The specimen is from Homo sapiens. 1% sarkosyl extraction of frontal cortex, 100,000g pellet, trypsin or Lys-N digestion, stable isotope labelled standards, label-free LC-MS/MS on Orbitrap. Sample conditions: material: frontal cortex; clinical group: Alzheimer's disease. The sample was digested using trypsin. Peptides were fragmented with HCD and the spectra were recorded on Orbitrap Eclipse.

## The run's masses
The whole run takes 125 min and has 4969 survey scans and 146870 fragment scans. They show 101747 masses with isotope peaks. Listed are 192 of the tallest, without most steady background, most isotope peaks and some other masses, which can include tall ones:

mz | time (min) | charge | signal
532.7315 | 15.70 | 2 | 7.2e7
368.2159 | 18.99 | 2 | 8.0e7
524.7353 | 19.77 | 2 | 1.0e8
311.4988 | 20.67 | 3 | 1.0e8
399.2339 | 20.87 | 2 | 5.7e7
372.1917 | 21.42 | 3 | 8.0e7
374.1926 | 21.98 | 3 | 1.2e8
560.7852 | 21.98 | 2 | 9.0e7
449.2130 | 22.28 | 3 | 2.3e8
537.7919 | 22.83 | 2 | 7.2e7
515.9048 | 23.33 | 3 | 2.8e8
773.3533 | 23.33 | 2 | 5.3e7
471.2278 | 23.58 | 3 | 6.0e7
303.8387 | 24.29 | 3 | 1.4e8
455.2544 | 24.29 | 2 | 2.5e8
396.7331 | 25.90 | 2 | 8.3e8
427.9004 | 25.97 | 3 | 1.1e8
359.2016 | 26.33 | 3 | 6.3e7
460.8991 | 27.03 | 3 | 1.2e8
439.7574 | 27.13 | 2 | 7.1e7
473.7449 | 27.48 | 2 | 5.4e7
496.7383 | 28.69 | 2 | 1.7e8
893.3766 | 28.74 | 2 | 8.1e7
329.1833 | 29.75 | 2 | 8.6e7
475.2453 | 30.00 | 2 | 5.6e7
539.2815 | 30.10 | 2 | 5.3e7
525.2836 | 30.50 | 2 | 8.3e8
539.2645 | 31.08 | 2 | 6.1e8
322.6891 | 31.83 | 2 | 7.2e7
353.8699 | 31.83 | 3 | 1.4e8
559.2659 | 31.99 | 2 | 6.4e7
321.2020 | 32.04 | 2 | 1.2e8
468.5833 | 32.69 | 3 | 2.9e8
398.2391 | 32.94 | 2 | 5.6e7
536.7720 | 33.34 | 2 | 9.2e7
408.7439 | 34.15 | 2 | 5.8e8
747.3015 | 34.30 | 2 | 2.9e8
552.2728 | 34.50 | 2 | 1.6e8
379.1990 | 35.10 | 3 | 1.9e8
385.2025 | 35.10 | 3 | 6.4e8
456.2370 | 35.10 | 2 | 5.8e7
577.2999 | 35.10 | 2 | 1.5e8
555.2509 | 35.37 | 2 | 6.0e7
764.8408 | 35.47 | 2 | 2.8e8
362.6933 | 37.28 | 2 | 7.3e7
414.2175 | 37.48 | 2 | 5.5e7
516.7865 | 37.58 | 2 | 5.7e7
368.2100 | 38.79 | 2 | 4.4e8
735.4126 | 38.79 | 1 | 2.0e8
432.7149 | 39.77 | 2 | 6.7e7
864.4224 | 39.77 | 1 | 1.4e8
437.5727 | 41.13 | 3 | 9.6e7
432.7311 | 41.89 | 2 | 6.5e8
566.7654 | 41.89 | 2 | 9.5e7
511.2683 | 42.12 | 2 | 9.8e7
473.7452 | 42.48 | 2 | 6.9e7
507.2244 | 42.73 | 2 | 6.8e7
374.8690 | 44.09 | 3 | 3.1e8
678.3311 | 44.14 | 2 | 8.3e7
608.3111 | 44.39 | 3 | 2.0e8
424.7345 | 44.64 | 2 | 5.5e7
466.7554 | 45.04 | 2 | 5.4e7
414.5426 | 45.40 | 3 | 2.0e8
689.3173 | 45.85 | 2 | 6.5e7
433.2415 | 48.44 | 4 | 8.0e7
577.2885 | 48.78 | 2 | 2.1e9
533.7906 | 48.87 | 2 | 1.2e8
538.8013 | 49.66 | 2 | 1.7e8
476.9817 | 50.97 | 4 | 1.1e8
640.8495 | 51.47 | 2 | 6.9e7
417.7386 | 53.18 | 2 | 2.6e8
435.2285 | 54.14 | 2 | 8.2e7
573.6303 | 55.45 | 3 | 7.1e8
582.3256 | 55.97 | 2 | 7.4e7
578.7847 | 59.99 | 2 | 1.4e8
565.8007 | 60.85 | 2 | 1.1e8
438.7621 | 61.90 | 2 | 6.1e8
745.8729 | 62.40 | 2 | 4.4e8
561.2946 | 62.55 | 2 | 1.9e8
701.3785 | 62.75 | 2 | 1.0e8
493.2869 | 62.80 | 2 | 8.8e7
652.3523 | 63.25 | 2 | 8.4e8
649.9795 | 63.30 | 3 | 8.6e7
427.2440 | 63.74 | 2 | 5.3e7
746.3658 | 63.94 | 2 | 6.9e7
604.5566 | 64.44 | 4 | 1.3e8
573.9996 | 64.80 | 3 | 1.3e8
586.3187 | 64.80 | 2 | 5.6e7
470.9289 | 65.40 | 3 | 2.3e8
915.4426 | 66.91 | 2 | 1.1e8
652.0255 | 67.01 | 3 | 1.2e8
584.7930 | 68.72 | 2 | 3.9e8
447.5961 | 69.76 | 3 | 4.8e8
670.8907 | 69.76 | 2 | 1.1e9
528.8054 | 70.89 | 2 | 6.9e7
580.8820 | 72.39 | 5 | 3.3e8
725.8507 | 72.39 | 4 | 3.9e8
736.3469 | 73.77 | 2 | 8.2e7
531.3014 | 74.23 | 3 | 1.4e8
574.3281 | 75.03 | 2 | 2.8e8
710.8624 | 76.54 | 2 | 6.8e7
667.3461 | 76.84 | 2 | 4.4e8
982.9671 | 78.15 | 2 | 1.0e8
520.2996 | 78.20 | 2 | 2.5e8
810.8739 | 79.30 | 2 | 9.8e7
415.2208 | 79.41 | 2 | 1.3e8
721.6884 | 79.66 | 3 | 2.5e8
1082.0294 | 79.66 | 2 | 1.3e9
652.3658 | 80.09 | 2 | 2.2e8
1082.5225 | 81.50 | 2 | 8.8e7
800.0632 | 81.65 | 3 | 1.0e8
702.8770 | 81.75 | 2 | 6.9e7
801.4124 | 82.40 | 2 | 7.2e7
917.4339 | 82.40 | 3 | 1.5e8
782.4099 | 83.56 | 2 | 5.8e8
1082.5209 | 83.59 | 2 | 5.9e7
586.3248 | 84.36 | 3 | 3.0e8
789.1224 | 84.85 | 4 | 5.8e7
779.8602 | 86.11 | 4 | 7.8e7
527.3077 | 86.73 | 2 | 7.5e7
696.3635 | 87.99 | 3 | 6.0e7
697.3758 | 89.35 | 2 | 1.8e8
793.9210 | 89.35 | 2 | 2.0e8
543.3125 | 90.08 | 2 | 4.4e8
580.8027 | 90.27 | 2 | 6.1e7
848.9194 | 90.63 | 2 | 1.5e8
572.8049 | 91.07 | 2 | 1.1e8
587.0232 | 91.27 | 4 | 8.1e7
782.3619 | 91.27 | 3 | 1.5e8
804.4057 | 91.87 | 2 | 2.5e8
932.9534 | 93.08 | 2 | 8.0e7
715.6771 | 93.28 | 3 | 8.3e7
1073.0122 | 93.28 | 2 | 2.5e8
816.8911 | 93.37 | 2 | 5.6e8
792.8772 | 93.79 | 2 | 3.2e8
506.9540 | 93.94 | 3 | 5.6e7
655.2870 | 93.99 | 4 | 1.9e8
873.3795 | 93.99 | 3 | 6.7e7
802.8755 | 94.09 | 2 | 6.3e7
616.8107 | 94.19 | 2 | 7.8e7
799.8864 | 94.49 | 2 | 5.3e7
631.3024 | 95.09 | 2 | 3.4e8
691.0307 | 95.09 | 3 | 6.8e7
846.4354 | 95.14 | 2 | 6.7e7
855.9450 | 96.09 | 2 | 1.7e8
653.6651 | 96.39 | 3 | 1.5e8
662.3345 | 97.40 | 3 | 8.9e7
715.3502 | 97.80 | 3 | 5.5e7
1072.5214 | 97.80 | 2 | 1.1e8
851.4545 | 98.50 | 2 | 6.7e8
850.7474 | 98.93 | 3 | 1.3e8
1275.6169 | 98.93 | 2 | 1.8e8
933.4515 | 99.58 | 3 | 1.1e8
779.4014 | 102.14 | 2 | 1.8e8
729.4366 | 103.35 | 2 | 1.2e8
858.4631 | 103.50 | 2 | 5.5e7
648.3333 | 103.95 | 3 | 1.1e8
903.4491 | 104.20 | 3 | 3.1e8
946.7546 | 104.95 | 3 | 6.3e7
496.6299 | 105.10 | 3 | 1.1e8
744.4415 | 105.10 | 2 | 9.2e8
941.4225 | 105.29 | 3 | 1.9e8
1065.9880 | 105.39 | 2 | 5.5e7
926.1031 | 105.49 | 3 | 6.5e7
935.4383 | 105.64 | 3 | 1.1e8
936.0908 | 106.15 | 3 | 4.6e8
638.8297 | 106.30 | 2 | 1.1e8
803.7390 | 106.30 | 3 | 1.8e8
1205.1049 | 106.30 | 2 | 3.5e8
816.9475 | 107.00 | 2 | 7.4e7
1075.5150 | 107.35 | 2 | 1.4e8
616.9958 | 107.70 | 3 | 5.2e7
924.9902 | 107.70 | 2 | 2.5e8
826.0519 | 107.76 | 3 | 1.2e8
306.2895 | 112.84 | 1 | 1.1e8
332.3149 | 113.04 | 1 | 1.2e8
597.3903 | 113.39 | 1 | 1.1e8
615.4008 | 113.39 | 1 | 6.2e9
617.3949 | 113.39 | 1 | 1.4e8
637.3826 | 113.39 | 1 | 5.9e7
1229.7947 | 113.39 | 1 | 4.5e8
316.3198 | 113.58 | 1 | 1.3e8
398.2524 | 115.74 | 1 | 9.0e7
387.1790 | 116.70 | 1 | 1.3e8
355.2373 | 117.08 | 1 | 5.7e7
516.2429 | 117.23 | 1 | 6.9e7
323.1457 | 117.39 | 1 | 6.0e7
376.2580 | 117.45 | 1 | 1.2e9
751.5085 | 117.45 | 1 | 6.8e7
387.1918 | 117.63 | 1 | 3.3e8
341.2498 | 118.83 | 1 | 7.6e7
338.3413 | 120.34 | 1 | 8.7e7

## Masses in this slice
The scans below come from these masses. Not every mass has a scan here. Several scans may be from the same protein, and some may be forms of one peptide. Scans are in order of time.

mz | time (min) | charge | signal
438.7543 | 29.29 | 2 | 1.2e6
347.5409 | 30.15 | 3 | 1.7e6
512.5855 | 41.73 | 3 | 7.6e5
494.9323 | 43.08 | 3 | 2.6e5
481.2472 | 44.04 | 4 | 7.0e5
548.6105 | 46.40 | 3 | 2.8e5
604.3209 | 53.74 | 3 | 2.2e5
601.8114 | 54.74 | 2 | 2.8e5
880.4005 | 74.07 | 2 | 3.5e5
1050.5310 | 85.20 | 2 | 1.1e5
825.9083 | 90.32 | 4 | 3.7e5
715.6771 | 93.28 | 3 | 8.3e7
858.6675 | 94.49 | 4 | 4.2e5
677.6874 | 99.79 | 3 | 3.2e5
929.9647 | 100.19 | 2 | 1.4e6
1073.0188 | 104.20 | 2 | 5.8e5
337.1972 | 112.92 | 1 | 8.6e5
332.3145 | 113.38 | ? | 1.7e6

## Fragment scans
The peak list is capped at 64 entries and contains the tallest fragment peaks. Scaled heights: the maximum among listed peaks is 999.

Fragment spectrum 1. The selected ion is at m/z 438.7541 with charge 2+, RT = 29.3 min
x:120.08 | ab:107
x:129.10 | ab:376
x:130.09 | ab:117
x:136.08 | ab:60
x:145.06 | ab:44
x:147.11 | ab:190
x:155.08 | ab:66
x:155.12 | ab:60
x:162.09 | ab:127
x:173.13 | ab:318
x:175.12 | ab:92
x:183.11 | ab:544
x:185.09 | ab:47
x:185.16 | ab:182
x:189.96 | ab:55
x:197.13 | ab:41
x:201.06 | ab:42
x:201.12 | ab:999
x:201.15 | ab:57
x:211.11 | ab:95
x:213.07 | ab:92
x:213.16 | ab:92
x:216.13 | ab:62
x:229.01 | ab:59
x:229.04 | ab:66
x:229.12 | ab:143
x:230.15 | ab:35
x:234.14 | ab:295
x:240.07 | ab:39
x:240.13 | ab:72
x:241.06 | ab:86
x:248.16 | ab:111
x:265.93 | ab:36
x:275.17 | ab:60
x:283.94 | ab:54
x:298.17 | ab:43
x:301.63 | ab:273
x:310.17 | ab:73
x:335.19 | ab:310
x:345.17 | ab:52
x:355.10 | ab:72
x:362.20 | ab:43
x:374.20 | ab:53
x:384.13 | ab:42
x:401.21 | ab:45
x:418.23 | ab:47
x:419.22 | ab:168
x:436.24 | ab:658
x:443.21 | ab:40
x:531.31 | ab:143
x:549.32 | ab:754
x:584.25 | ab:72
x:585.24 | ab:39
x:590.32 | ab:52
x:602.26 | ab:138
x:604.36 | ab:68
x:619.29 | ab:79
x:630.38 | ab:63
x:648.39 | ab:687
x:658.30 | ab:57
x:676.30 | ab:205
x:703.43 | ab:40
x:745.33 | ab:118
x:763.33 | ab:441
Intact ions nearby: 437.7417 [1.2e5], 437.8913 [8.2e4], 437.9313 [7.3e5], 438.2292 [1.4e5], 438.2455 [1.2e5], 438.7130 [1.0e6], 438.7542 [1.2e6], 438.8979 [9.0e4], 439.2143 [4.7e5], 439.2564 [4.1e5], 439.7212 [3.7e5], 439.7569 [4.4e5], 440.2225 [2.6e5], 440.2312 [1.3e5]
Assignment: EVVLTTSK 99%
Annotated peaks: 129.10: y1-H2O | 130.09: y1-NH3 | 147.11: y1 | 185.16: internal VL-CO | 201.12: a2 | 211.11: b2-H2O | 213.16: internal VL | 216.13: y2-H2O | 229.12: b2 | 234.14: y2 | 275.17: y5²⁺ | 310.17: b3-H2O | 335.19: y3 | 418.23: y4-H2O | 436.24: y4 | 531.31: y5-H2O | 549.32: y5 | 630.38: y6-H2O | 648.39: y6

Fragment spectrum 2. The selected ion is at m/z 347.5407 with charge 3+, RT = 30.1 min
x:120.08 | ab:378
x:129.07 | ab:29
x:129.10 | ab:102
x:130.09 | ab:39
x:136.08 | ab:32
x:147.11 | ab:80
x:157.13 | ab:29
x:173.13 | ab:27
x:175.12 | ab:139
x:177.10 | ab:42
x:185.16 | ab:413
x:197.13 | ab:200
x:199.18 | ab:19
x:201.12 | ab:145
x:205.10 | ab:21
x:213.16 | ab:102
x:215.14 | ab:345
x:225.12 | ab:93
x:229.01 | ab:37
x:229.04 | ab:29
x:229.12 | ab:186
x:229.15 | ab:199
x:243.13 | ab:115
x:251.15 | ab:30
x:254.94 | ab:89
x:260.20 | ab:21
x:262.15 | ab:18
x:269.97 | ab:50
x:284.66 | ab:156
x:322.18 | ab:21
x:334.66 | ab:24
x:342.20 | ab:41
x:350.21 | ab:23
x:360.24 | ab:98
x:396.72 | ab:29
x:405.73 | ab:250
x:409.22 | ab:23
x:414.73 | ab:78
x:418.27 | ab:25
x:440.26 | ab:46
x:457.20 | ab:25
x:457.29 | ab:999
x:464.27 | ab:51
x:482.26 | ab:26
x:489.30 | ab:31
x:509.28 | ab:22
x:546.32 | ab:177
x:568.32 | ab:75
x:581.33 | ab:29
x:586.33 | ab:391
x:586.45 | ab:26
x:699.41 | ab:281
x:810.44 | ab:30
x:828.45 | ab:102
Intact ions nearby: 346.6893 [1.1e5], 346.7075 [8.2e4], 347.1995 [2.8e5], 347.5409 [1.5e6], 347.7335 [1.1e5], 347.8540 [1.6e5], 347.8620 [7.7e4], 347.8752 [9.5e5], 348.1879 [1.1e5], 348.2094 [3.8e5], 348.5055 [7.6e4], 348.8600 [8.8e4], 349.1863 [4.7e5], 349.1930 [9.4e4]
Assignment: LVEIEPGKR 99%
Annotated peaks: 175.12: y1 | 185.16: a2 | 201.12: internal VE-CO | 213.16: b2 | 215.14: internal EI-CO | 225.12: internal EI-H2O | 229.12: internal VE | 229.15: y4²⁺ | 243.13: internal EI | 284.66: y5-H2O²⁺ | 342.20: b3 | 350.21: y6²⁺ | 360.24: y3 | 405.73: y7-H2O²⁺ | 414.73: y7²⁺ | 440.26: y4-NH3 | 457.29: y4 | 464.27: y8²⁺ | 568.32: y5-H2O | 586.33: y5 | 699.41: y6 | 810.44: y7-H2O | 828.45: y7

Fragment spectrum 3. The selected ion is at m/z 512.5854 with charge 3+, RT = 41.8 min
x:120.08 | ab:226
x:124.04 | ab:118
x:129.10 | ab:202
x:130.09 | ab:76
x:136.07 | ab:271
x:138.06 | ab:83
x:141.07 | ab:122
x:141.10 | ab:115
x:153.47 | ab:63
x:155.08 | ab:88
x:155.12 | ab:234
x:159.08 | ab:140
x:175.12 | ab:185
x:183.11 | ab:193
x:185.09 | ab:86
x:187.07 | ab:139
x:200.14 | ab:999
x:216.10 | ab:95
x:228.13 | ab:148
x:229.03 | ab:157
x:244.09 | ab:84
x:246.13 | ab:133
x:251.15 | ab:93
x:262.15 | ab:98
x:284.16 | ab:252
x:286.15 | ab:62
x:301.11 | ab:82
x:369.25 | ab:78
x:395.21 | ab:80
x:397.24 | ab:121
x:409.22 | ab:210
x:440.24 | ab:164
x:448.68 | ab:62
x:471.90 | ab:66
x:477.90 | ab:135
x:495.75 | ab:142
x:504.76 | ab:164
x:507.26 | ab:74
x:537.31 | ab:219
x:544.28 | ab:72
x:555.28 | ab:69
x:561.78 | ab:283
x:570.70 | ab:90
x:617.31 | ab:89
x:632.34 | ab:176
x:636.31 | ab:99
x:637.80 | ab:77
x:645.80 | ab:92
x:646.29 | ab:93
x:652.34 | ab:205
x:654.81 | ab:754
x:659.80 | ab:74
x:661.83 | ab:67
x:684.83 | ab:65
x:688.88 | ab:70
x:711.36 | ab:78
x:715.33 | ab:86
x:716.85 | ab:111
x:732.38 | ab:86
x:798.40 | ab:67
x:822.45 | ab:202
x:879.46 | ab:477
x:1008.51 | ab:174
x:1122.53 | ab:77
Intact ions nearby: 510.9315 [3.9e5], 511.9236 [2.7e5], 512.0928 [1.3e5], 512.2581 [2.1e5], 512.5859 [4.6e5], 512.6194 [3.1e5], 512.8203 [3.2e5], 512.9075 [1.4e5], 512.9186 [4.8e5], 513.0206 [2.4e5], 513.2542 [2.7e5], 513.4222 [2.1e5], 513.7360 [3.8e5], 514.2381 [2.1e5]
Assignment: NIGENEGGIDKFSR 99%
Annotated peaks: 120.08: imm F | 159.08: internal GE-CO | 175.12: y1 | 187.07: internal GE | 200.14: a2 | 216.10: internal EN-CO | 228.13: b2 | 244.09: internal EN | 262.15: y2 | 301.11: internal GEN | 409.22: y3 | 440.24: y8²⁺ | 495.75: y9-H2O²⁺ | 504.76: y9²⁺ | 537.31: y4 | 561.78: y10²⁺ | 637.80: b12²⁺ | 645.80: y12-H2O²⁺ | 646.29: y12-NH3²⁺ | 652.34: y5 | 654.81: y12²⁺ | 711.36: y13²⁺ | 822.45: y7 | 879.46: y8 | 1008.51: y9

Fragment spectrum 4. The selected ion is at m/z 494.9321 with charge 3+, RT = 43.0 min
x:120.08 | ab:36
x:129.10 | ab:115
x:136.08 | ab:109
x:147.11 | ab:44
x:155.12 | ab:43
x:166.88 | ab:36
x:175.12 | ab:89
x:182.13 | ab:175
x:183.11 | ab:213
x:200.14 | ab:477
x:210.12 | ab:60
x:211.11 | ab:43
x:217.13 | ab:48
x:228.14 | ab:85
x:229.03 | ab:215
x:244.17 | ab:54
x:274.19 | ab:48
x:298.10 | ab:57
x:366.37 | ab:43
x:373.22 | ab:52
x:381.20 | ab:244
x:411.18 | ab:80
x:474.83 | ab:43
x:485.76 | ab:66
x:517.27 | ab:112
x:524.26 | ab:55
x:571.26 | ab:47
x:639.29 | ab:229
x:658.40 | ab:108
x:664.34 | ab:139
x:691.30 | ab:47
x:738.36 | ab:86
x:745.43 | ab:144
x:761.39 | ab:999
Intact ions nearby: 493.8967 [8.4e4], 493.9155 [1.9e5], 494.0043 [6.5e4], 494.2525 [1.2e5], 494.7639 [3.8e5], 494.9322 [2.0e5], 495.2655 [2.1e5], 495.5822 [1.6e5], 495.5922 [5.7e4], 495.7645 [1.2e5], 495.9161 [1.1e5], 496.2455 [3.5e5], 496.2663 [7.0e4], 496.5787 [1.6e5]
Assignment: HC(cam)ILDVSGNAIKR 99%
Annotated peaks: 175.12: y1 | 200.14: y3-NH3²⁺ | 298.10: b2 | 373.22: y7²⁺ | 411.18: b3 | 524.26: b4 | 639.29: b5 | 658.40: y6 | 738.36: b6 | 745.43: y7

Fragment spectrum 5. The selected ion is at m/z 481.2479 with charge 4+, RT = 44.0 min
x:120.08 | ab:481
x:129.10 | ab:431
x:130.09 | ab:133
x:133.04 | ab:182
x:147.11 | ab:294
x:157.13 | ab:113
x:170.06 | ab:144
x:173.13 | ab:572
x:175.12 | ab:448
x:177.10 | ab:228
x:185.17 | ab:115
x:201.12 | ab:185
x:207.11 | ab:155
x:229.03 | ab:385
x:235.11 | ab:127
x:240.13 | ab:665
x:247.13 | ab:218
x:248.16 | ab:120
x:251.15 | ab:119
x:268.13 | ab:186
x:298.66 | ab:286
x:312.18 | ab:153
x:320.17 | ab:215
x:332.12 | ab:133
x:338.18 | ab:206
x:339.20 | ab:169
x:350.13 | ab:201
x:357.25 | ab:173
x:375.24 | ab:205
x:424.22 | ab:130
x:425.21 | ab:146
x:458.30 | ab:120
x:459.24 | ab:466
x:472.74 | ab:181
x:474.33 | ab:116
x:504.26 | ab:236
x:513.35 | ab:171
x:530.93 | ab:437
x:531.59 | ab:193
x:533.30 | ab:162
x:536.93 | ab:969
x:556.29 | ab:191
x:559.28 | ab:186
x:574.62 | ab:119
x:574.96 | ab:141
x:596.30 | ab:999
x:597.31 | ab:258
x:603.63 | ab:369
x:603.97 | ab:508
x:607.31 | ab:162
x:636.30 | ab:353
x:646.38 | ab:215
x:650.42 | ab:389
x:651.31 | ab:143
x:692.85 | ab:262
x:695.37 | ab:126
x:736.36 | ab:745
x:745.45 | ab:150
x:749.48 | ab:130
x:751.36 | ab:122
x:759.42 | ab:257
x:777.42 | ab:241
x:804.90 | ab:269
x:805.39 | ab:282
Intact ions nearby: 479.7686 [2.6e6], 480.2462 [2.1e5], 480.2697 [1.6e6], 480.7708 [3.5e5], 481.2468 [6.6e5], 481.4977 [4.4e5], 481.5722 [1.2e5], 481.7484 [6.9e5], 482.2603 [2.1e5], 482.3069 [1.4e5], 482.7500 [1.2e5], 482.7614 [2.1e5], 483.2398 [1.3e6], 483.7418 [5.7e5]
Assignment: LSLHSLC(cam)SC(cam)DVHRPLK 99%
Annotated peaks: 129.10: y1-H2O | 130.09: y1-NH3 | 133.04: imm C(cam) | 147.11: y1 | 173.13: a2 | 201.12: b2 | 320.17: internal SLH-H2O | 338.18: internal SLH | 357.25: y3 | 375.24: y6²⁺ | 425.21: internal SLHS | 504.26: y8-NH3²⁺ | 513.35: y4 | 536.93: y13³⁺ | 556.29: y9²⁺ | 574.62: y14³⁺ | 574.96: y14³⁺ M+1 | 603.63: y15³⁺ | 603.97: y15³⁺ M+1 | 636.30: y10²⁺ | 650.42: y5 | 692.85: y11²⁺ | 736.36: y12²⁺ | 749.48: y6 | 804.90: y13²⁺

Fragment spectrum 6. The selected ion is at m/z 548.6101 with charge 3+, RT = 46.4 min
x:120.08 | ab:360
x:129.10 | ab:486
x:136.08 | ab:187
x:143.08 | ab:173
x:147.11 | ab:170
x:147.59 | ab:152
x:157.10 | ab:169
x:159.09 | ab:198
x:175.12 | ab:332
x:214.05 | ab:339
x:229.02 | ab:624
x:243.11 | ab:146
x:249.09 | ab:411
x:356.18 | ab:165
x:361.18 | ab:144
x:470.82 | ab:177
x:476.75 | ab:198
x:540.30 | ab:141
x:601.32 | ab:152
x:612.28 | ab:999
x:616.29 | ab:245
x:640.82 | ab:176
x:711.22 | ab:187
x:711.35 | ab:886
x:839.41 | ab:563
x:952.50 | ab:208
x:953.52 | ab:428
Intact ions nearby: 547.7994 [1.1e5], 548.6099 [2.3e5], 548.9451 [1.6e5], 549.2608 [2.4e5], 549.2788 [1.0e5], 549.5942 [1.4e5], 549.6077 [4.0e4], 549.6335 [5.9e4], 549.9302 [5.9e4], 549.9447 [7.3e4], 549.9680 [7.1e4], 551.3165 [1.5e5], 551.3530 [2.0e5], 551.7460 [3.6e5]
Assignment: TM(ox)TSLAALQVGGHGER 90%
Annotated peaks: 129.10: internal VG-CO | 143.08: internal AA | 157.10: internal VG | 175.12: y1 | 249.09: b2 | 356.18: y7²⁺ | 361.18: y3 | 476.75: y9²⁺ | 612.28: y6 | 711.35: y7 | 839.41: y8 | 952.50: y9

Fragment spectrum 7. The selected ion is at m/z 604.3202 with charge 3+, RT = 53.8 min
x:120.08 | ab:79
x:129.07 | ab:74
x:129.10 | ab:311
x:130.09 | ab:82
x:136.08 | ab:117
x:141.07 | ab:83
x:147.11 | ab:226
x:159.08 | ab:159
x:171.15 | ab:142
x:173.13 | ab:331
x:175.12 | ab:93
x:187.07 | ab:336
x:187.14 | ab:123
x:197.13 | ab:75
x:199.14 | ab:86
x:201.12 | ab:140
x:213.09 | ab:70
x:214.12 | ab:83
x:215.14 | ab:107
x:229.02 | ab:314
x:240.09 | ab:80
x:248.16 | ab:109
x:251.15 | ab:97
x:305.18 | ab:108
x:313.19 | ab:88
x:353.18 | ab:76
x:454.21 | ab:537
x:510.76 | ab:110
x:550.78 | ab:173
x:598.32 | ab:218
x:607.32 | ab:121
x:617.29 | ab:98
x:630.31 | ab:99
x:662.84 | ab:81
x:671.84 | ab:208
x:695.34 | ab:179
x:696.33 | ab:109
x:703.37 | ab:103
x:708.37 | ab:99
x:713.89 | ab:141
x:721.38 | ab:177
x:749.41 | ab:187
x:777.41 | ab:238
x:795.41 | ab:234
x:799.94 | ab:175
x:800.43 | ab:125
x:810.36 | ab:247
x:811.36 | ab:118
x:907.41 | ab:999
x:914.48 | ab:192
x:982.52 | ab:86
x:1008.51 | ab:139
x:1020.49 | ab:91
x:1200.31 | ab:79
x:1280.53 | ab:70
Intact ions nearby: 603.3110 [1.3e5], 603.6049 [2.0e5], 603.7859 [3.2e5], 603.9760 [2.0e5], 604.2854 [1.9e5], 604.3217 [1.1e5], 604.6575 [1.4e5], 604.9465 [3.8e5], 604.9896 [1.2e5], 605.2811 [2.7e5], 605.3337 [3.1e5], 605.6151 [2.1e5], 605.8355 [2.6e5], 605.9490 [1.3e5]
Assignment: QQLVELC(cam)GHASAVAVTK 90%
Annotated peaks: 129.10: y1-H2O | 130.09: y1-NH3 | 147.11: y1 | 201.12: y4-NH3²⁺ | 240.09: b2-NH3 | 248.16: y2 | 353.18: b3-NH3 | 550.78: y11²⁺ | 598.32: b5 | 607.32: y12²⁺ | 662.84: y13-H2O²⁺ | 671.84: y13²⁺ | 721.38: y14²⁺
Probably mixed in: GELPDFQDGTK, 2+, precursor 603.79. Ions: 187.07: b2 | 305.18: y3 | 810.36: y7 | 907.41: y8 | 1020.49: y9

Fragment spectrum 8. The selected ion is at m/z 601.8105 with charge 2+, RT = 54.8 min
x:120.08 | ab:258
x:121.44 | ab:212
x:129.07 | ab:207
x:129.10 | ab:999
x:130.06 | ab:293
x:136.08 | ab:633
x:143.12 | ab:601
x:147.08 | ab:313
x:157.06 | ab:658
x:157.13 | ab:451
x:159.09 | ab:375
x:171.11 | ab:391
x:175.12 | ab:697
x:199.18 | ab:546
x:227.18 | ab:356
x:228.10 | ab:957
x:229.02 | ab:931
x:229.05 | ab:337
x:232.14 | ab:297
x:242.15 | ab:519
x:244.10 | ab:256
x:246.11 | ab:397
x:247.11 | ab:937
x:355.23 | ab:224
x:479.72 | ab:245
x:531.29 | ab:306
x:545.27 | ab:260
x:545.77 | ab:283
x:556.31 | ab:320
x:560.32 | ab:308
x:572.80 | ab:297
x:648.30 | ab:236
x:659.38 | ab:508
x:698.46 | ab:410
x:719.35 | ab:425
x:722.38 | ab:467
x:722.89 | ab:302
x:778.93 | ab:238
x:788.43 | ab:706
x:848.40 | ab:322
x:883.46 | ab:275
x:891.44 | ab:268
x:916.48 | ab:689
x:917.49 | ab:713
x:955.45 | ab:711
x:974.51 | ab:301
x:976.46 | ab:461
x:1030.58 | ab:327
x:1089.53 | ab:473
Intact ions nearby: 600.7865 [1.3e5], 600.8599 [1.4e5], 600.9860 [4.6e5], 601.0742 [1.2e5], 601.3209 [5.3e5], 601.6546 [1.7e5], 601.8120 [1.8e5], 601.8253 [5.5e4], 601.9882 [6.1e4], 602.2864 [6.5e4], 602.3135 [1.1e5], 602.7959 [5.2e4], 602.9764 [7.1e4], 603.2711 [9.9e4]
Assignment: ILQEAWTEGR 99%
Annotated peaks: 159.09: imm W | 175.12: y1 | 199.18: a2 | 227.18: b2 | 232.14: y2 | 355.23: b3 | 479.72: y8-H2O²⁺ | 545.27: y9²⁺ | 545.77: y9²⁺ M+1 | 648.30: y5 | 719.35: y6 | 848.40: y7 | 976.46: y8 | 1089.53: y9
Probably mixed in: SSAIGIENIQEVQEKR, 3+, precursor 600.99. Ions: 246.11: b3 | 560.32: y4 | 659.38: y5 | 788.43: y6 | 916.48: y7

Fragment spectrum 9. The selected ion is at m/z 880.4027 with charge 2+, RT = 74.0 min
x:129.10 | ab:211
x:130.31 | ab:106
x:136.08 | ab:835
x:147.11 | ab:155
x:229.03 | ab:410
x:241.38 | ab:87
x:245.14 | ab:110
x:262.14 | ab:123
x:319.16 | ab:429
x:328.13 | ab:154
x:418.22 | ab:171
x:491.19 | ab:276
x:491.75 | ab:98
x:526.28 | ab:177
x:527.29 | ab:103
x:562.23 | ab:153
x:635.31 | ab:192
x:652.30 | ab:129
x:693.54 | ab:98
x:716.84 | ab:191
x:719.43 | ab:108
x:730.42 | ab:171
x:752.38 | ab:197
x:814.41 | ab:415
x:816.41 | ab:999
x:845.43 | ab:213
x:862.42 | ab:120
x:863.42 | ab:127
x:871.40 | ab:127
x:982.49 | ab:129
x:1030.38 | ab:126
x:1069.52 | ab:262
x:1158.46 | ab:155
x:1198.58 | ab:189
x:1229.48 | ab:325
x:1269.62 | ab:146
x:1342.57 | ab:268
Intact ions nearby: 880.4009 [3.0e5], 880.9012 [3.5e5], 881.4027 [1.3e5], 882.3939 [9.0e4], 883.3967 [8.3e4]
Assignment: C(pyrocam)IAYAESHDQALVGDK 70%
Annotated peaks: 129.10: y1-H2O | 136.08: imm Y | 147.11: y1 | 262.14: y2 | 319.16: y3 | 328.13: b3 | 418.22: y4 | 491.19: b4 | 491.75: y9²⁺ | 562.23: b5 | 635.31: y12²⁺ | 716.84: y13²⁺ | 730.42: y7 | 845.43: y8 | 871.40: parent-H2O²⁺ | 982.49: y9 | 1030.38: b9 | 1069.52: y10 | 1158.46: b10 | 1198.58: y11 | 1229.48: b11 | 1269.62: y12 | 1342.57: b12

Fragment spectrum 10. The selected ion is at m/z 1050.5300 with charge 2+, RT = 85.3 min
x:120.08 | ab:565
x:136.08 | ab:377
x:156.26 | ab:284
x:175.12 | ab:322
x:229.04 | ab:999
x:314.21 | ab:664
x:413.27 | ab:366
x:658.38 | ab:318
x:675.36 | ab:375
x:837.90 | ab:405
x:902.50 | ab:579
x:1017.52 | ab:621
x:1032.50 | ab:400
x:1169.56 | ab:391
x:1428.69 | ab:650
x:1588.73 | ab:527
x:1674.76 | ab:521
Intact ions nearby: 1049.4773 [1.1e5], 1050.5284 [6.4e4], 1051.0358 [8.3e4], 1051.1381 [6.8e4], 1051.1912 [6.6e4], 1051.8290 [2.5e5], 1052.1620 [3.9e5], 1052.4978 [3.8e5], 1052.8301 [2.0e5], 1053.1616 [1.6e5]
Assignment: TVLVVC(cam)GPEQN(deam)GAVGLVC(cam)AR 90%
Annotated peaks: 175.12: y1 | 314.21: b3 | 413.27: b4 | 675.36: y6 | 902.50: y9 | 1017.52: y10 | 1428.69: y14 | 1588.73: y15

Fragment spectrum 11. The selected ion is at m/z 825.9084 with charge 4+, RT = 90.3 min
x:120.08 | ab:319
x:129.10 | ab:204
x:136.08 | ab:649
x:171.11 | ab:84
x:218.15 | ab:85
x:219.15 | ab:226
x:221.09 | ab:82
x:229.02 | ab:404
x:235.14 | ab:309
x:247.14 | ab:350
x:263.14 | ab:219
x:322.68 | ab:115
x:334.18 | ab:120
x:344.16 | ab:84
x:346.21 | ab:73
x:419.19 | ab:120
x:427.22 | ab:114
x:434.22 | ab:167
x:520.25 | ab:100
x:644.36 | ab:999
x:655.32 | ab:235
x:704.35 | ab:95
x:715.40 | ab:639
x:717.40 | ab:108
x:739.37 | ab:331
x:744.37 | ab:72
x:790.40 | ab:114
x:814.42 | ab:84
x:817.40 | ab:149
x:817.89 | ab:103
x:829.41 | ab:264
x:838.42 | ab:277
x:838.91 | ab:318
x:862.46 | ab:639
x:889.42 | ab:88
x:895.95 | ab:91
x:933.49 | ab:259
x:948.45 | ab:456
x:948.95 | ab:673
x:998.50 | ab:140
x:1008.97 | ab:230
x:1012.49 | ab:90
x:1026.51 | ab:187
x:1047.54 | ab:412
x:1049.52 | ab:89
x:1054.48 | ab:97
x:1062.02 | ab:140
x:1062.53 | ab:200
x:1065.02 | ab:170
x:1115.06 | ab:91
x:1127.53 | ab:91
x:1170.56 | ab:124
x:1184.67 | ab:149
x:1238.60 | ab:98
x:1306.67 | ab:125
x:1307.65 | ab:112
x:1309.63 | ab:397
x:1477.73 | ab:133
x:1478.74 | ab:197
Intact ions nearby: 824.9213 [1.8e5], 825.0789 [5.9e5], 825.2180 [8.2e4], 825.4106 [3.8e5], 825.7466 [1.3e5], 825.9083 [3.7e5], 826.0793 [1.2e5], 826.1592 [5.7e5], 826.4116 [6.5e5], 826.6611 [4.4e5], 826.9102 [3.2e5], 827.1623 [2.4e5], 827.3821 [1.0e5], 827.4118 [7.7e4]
Assignment: VYAADPYHHALAPAPTYGVGAMNAFAPLTDAK 99%
Annotated peaks: 120.08: imm F | 129.10: y1-H2O | 136.08: imm Y | 218.15: y2 | 221.09: internal YG | 235.14: a2 | 263.14: b2 | 322.68: y6²⁺ | 334.18: b3 | 427.22: internal PLTD | 434.22: y4 | 520.25: b5 | 644.36: y6 | 655.32: b12²⁺ | 715.40: y7 | 739.37: b14²⁺ | 829.41: b16-H2O²⁺ | 838.42: b16²⁺ | 838.91: b16²⁺ M+1 | 862.46: y8 | 933.49: y9 | 948.45: b18²⁺ | 948.95: b18²⁺ M+1 | 1026.51: b20²⁺ | 1047.54: y10 | 1054.48: b9 | 1062.02: b21²⁺ | 1115.06: y23-H2O²⁺ | 1127.53: b22²⁺ | 1238.60: b11 | 1309.63: b12 | 1477.73: b14 | 1478.74: b14 M+1

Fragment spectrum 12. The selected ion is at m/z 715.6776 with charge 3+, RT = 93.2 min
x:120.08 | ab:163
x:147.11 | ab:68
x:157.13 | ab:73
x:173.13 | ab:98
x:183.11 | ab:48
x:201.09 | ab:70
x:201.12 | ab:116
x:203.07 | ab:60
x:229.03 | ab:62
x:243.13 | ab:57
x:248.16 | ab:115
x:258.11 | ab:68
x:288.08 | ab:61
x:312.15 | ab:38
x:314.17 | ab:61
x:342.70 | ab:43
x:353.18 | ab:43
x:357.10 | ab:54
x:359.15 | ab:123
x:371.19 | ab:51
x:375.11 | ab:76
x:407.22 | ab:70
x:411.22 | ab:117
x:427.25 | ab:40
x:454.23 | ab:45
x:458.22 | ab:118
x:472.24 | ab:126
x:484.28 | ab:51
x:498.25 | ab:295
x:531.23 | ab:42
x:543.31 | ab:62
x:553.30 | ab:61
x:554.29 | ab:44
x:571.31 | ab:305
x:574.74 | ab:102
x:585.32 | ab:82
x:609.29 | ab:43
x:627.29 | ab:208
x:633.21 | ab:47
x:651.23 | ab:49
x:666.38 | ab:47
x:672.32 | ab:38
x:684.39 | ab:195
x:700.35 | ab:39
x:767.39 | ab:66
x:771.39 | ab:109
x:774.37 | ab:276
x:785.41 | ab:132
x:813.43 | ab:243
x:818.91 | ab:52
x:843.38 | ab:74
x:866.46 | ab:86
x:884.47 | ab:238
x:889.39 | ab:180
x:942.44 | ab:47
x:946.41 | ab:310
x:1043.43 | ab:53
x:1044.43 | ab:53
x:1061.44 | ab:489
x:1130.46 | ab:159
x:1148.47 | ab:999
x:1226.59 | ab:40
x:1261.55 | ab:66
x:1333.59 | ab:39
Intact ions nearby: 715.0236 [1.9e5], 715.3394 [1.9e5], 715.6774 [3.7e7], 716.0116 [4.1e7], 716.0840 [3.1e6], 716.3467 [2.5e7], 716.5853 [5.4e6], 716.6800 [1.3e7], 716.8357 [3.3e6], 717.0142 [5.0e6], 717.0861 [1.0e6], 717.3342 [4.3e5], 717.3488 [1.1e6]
Assignment: MHC(cam)LGAEYLVSAEGAPRQR 60%
Annotated peaks: 342.70: y6²⁺ | 407.22: y7²⁺ | 684.39: y6 | 813.43: y7 | 866.46: y8-H2O | 884.47: y8

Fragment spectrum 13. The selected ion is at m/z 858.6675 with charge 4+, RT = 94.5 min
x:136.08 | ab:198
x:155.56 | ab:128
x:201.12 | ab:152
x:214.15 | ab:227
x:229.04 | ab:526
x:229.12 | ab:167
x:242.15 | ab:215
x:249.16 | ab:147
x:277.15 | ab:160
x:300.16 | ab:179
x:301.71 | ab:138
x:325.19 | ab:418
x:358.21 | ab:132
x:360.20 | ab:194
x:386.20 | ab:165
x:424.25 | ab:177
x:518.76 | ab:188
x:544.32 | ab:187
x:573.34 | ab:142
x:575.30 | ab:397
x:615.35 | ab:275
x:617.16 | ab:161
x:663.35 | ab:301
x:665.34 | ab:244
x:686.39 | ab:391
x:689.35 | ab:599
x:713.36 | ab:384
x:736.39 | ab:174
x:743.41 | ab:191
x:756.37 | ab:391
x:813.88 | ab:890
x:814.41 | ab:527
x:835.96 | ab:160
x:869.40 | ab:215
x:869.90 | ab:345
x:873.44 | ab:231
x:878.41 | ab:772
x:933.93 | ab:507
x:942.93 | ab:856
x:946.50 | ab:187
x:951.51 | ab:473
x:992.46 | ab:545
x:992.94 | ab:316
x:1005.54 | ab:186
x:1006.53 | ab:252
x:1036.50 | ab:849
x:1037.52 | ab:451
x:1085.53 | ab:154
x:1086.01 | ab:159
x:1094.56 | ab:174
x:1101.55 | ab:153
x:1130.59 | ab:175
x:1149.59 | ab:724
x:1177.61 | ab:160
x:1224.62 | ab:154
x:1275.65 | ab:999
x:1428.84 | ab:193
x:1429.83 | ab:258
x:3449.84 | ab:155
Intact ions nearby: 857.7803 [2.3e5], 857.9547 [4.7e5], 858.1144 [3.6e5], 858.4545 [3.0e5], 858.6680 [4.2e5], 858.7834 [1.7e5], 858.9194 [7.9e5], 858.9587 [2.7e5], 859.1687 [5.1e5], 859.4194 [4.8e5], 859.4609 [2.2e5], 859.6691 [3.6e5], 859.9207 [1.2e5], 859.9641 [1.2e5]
Assignment: YLLDHAPPEILDAVEEN(deam)GETC(cam)LHQAAALGQR 99%
Annotated peaks: 136.08: imm Y | 201.12: internal LD-CO | 229.12: internal LD | 242.15: internal ALG | 249.16: a2 | 277.15: b2 | 300.16: internal LDA | 360.20: y3 | 518.76: b9²⁺ | 544.32: y5 | 575.30: b10²⁺ | 615.35: y6 | 663.35: y12²⁺ | 665.34: internal PPEILD | 686.39: y7 | 689.35: b12²⁺ | 713.36: b6 | 756.37: y14²⁺ | 813.88: y15²⁺ | 869.40: y16-H2O²⁺ | 869.90: y16-NH3²⁺ | 878.41: y16²⁺ | 933.93: y17-H2O²⁺ | 942.93: y17²⁺ | 951.51: y9 | 992.46: y18²⁺ | 1036.50: b9 | 1149.59: b10 | 1224.62: y11

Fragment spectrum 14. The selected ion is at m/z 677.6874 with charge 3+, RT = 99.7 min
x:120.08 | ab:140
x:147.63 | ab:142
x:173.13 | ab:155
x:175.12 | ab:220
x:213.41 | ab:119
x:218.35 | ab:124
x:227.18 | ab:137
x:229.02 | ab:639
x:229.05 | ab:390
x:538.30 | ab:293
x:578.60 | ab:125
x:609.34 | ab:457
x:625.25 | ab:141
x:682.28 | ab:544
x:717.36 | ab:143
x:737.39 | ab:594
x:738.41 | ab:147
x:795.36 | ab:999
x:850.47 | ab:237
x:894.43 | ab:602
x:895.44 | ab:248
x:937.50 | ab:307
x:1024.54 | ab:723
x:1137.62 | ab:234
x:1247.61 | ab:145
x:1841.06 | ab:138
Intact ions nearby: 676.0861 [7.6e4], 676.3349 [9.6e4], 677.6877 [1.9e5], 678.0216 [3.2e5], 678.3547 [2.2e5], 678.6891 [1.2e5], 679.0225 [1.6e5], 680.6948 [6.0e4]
Assignment: SHADDVGLVLSSLQASIYR 99%
Annotated peaks: 175.12: y1 | 538.30: y4 | 609.34: y5 | 625.25: b6 | 682.28: b7 | 737.39: y6 | 795.36: b8 | 850.47: y7 | 894.43: b9 | 937.50: y8 | 1024.54: y9 | 1137.62: y10

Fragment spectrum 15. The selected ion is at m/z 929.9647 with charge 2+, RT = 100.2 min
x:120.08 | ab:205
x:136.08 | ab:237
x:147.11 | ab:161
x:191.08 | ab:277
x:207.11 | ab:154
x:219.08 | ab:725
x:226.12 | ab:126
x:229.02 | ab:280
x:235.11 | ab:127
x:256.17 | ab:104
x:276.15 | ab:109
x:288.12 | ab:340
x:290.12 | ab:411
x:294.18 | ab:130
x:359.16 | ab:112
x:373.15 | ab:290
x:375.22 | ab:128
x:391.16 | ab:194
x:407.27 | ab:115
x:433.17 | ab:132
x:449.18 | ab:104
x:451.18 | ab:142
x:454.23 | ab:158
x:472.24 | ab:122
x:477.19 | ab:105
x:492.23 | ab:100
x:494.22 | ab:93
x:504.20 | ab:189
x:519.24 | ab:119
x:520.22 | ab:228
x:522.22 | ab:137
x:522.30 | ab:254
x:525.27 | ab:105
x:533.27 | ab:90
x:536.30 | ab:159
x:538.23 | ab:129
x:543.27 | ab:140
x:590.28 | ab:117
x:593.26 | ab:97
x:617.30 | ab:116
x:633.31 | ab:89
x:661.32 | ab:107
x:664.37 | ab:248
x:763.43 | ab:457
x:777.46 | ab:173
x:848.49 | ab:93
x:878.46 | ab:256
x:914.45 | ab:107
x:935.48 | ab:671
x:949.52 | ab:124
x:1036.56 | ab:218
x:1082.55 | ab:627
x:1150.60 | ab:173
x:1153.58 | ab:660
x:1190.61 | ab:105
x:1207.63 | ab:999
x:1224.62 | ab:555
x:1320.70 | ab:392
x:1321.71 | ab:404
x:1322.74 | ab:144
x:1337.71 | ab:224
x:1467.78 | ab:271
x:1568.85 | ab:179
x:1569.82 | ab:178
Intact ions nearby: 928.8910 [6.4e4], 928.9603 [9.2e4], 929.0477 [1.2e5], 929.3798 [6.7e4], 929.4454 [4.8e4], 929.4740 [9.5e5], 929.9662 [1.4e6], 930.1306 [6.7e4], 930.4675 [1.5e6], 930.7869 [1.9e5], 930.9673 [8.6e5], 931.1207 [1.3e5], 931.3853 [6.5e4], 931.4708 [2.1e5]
Assignment: LQEKHQNKM(ox)AHTYSK 50%; alternatively AYSEALAAFGNGALFVEK isolated at M+1 20%
Annotated peaks (first sequence): 136.08: imm Y | 147.11: y1 | 617.30: y5-H2O | 878.46: b7 | 1153.58: b9 | 1224.62: b10

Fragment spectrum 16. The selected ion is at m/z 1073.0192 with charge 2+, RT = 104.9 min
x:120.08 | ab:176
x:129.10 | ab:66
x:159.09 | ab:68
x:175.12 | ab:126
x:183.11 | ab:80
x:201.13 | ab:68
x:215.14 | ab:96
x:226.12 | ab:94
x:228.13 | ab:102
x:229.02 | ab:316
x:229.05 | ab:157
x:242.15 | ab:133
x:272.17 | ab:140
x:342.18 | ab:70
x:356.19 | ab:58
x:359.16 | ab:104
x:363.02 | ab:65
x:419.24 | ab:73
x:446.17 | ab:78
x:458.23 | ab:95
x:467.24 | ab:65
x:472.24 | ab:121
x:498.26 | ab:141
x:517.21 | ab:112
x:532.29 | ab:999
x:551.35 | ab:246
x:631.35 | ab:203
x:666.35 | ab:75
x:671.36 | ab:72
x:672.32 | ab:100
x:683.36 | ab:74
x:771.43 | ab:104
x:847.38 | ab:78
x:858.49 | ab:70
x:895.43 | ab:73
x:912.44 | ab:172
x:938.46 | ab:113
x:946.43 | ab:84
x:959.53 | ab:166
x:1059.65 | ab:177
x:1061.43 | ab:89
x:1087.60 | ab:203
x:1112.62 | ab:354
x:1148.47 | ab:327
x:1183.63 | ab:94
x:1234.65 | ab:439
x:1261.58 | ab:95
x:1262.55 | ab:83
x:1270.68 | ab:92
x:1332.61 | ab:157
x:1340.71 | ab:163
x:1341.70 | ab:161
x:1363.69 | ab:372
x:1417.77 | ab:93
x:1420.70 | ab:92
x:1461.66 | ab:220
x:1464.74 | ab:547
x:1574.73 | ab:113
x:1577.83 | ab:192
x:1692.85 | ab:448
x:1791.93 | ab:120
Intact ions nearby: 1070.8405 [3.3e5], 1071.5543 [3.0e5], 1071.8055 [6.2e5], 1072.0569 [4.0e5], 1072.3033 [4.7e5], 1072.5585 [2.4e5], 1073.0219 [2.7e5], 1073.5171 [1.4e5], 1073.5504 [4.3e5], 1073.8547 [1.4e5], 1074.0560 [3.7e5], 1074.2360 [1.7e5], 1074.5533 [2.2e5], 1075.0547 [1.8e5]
Assignment: MHC(cam)LGAEYLVSAEGAPRQR 90%
Annotated peaks: 175.12: y1 | 1183.63: y11 | 1261.58: b11 | 1332.61: b12 | 1461.66: b13

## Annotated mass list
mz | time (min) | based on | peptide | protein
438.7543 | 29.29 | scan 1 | EVVLTTSK | DGKZ
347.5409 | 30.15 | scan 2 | LVEIEPGKR | RAB39B
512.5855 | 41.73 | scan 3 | NIGENEGGIDKFSR | GBE1
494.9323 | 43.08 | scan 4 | HC(cam)ILDVSGNAIKR | DLG2 (or a close relative)
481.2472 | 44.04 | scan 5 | LSLHSLC(cam)SC(cam)DVHRPLK | CPNE6
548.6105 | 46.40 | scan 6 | TM(ox)TSLAALQVGGHGER | DGKZ
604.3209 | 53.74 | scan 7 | QQLVELC(cam)GHASAVAVTK | YJEFN3
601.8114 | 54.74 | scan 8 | ILQEAWTEGR | EIF2B4
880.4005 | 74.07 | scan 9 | C(pyrocam)IAYAESHDQALVGDK (uncertain) | GBE1, if the peptide is right
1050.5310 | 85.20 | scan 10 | TVLVVC(cam)GPEQN(deam)GAVGLVC(cam)AR | YJEFN3
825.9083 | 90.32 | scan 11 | VYAADPYHHALAPAPTYGVGAMNAFAPLTDAK | RBFOX1
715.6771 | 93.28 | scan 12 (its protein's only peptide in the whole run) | MHC(cam)LGAEYLVSAEGAPRQR (uncertain) | SLC44A3, if the peptide is right (rests on one peptide)
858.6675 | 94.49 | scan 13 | YLLDHAPPEILDAVEEN(deam)GETC(cam)LHQAAALGQR | DGKZ
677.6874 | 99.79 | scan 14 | SHADDVGLVLSSLQASIYR | RBFOX1
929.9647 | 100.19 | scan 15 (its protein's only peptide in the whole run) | LQEKHQNKM(ox)AHTYSK (only a guess) | ANKS4B, if the peptide is right (rests on one peptide)
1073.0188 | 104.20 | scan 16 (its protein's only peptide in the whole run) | MHC(cam)LGAEYLVSAEGAPRQR | SLC44A3 (rests on one peptide)
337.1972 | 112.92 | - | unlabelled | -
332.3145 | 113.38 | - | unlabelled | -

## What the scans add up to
- Scans 1, 6 and 13: 3 peptides of Diacylglycerol kinase zeta (DGKZ, Q13574). These scans cover residues 565-580, 586-593 and 841-871 of its 928 residues.
- Scans 7 and 10: 2 peptides of YjeF N-terminal domain-containing protein 3 (YJEFN3, A6XGL0). These scans cover residues 90-106 and 119-138 of its 299 residues.
- Scans 11 and 14: 2 peptides of RNA binding protein fox-1 homolog 1 (RBFOX1, Q9NWB1). These scans cover residues 336-367 and 370-388 of its 397 residues.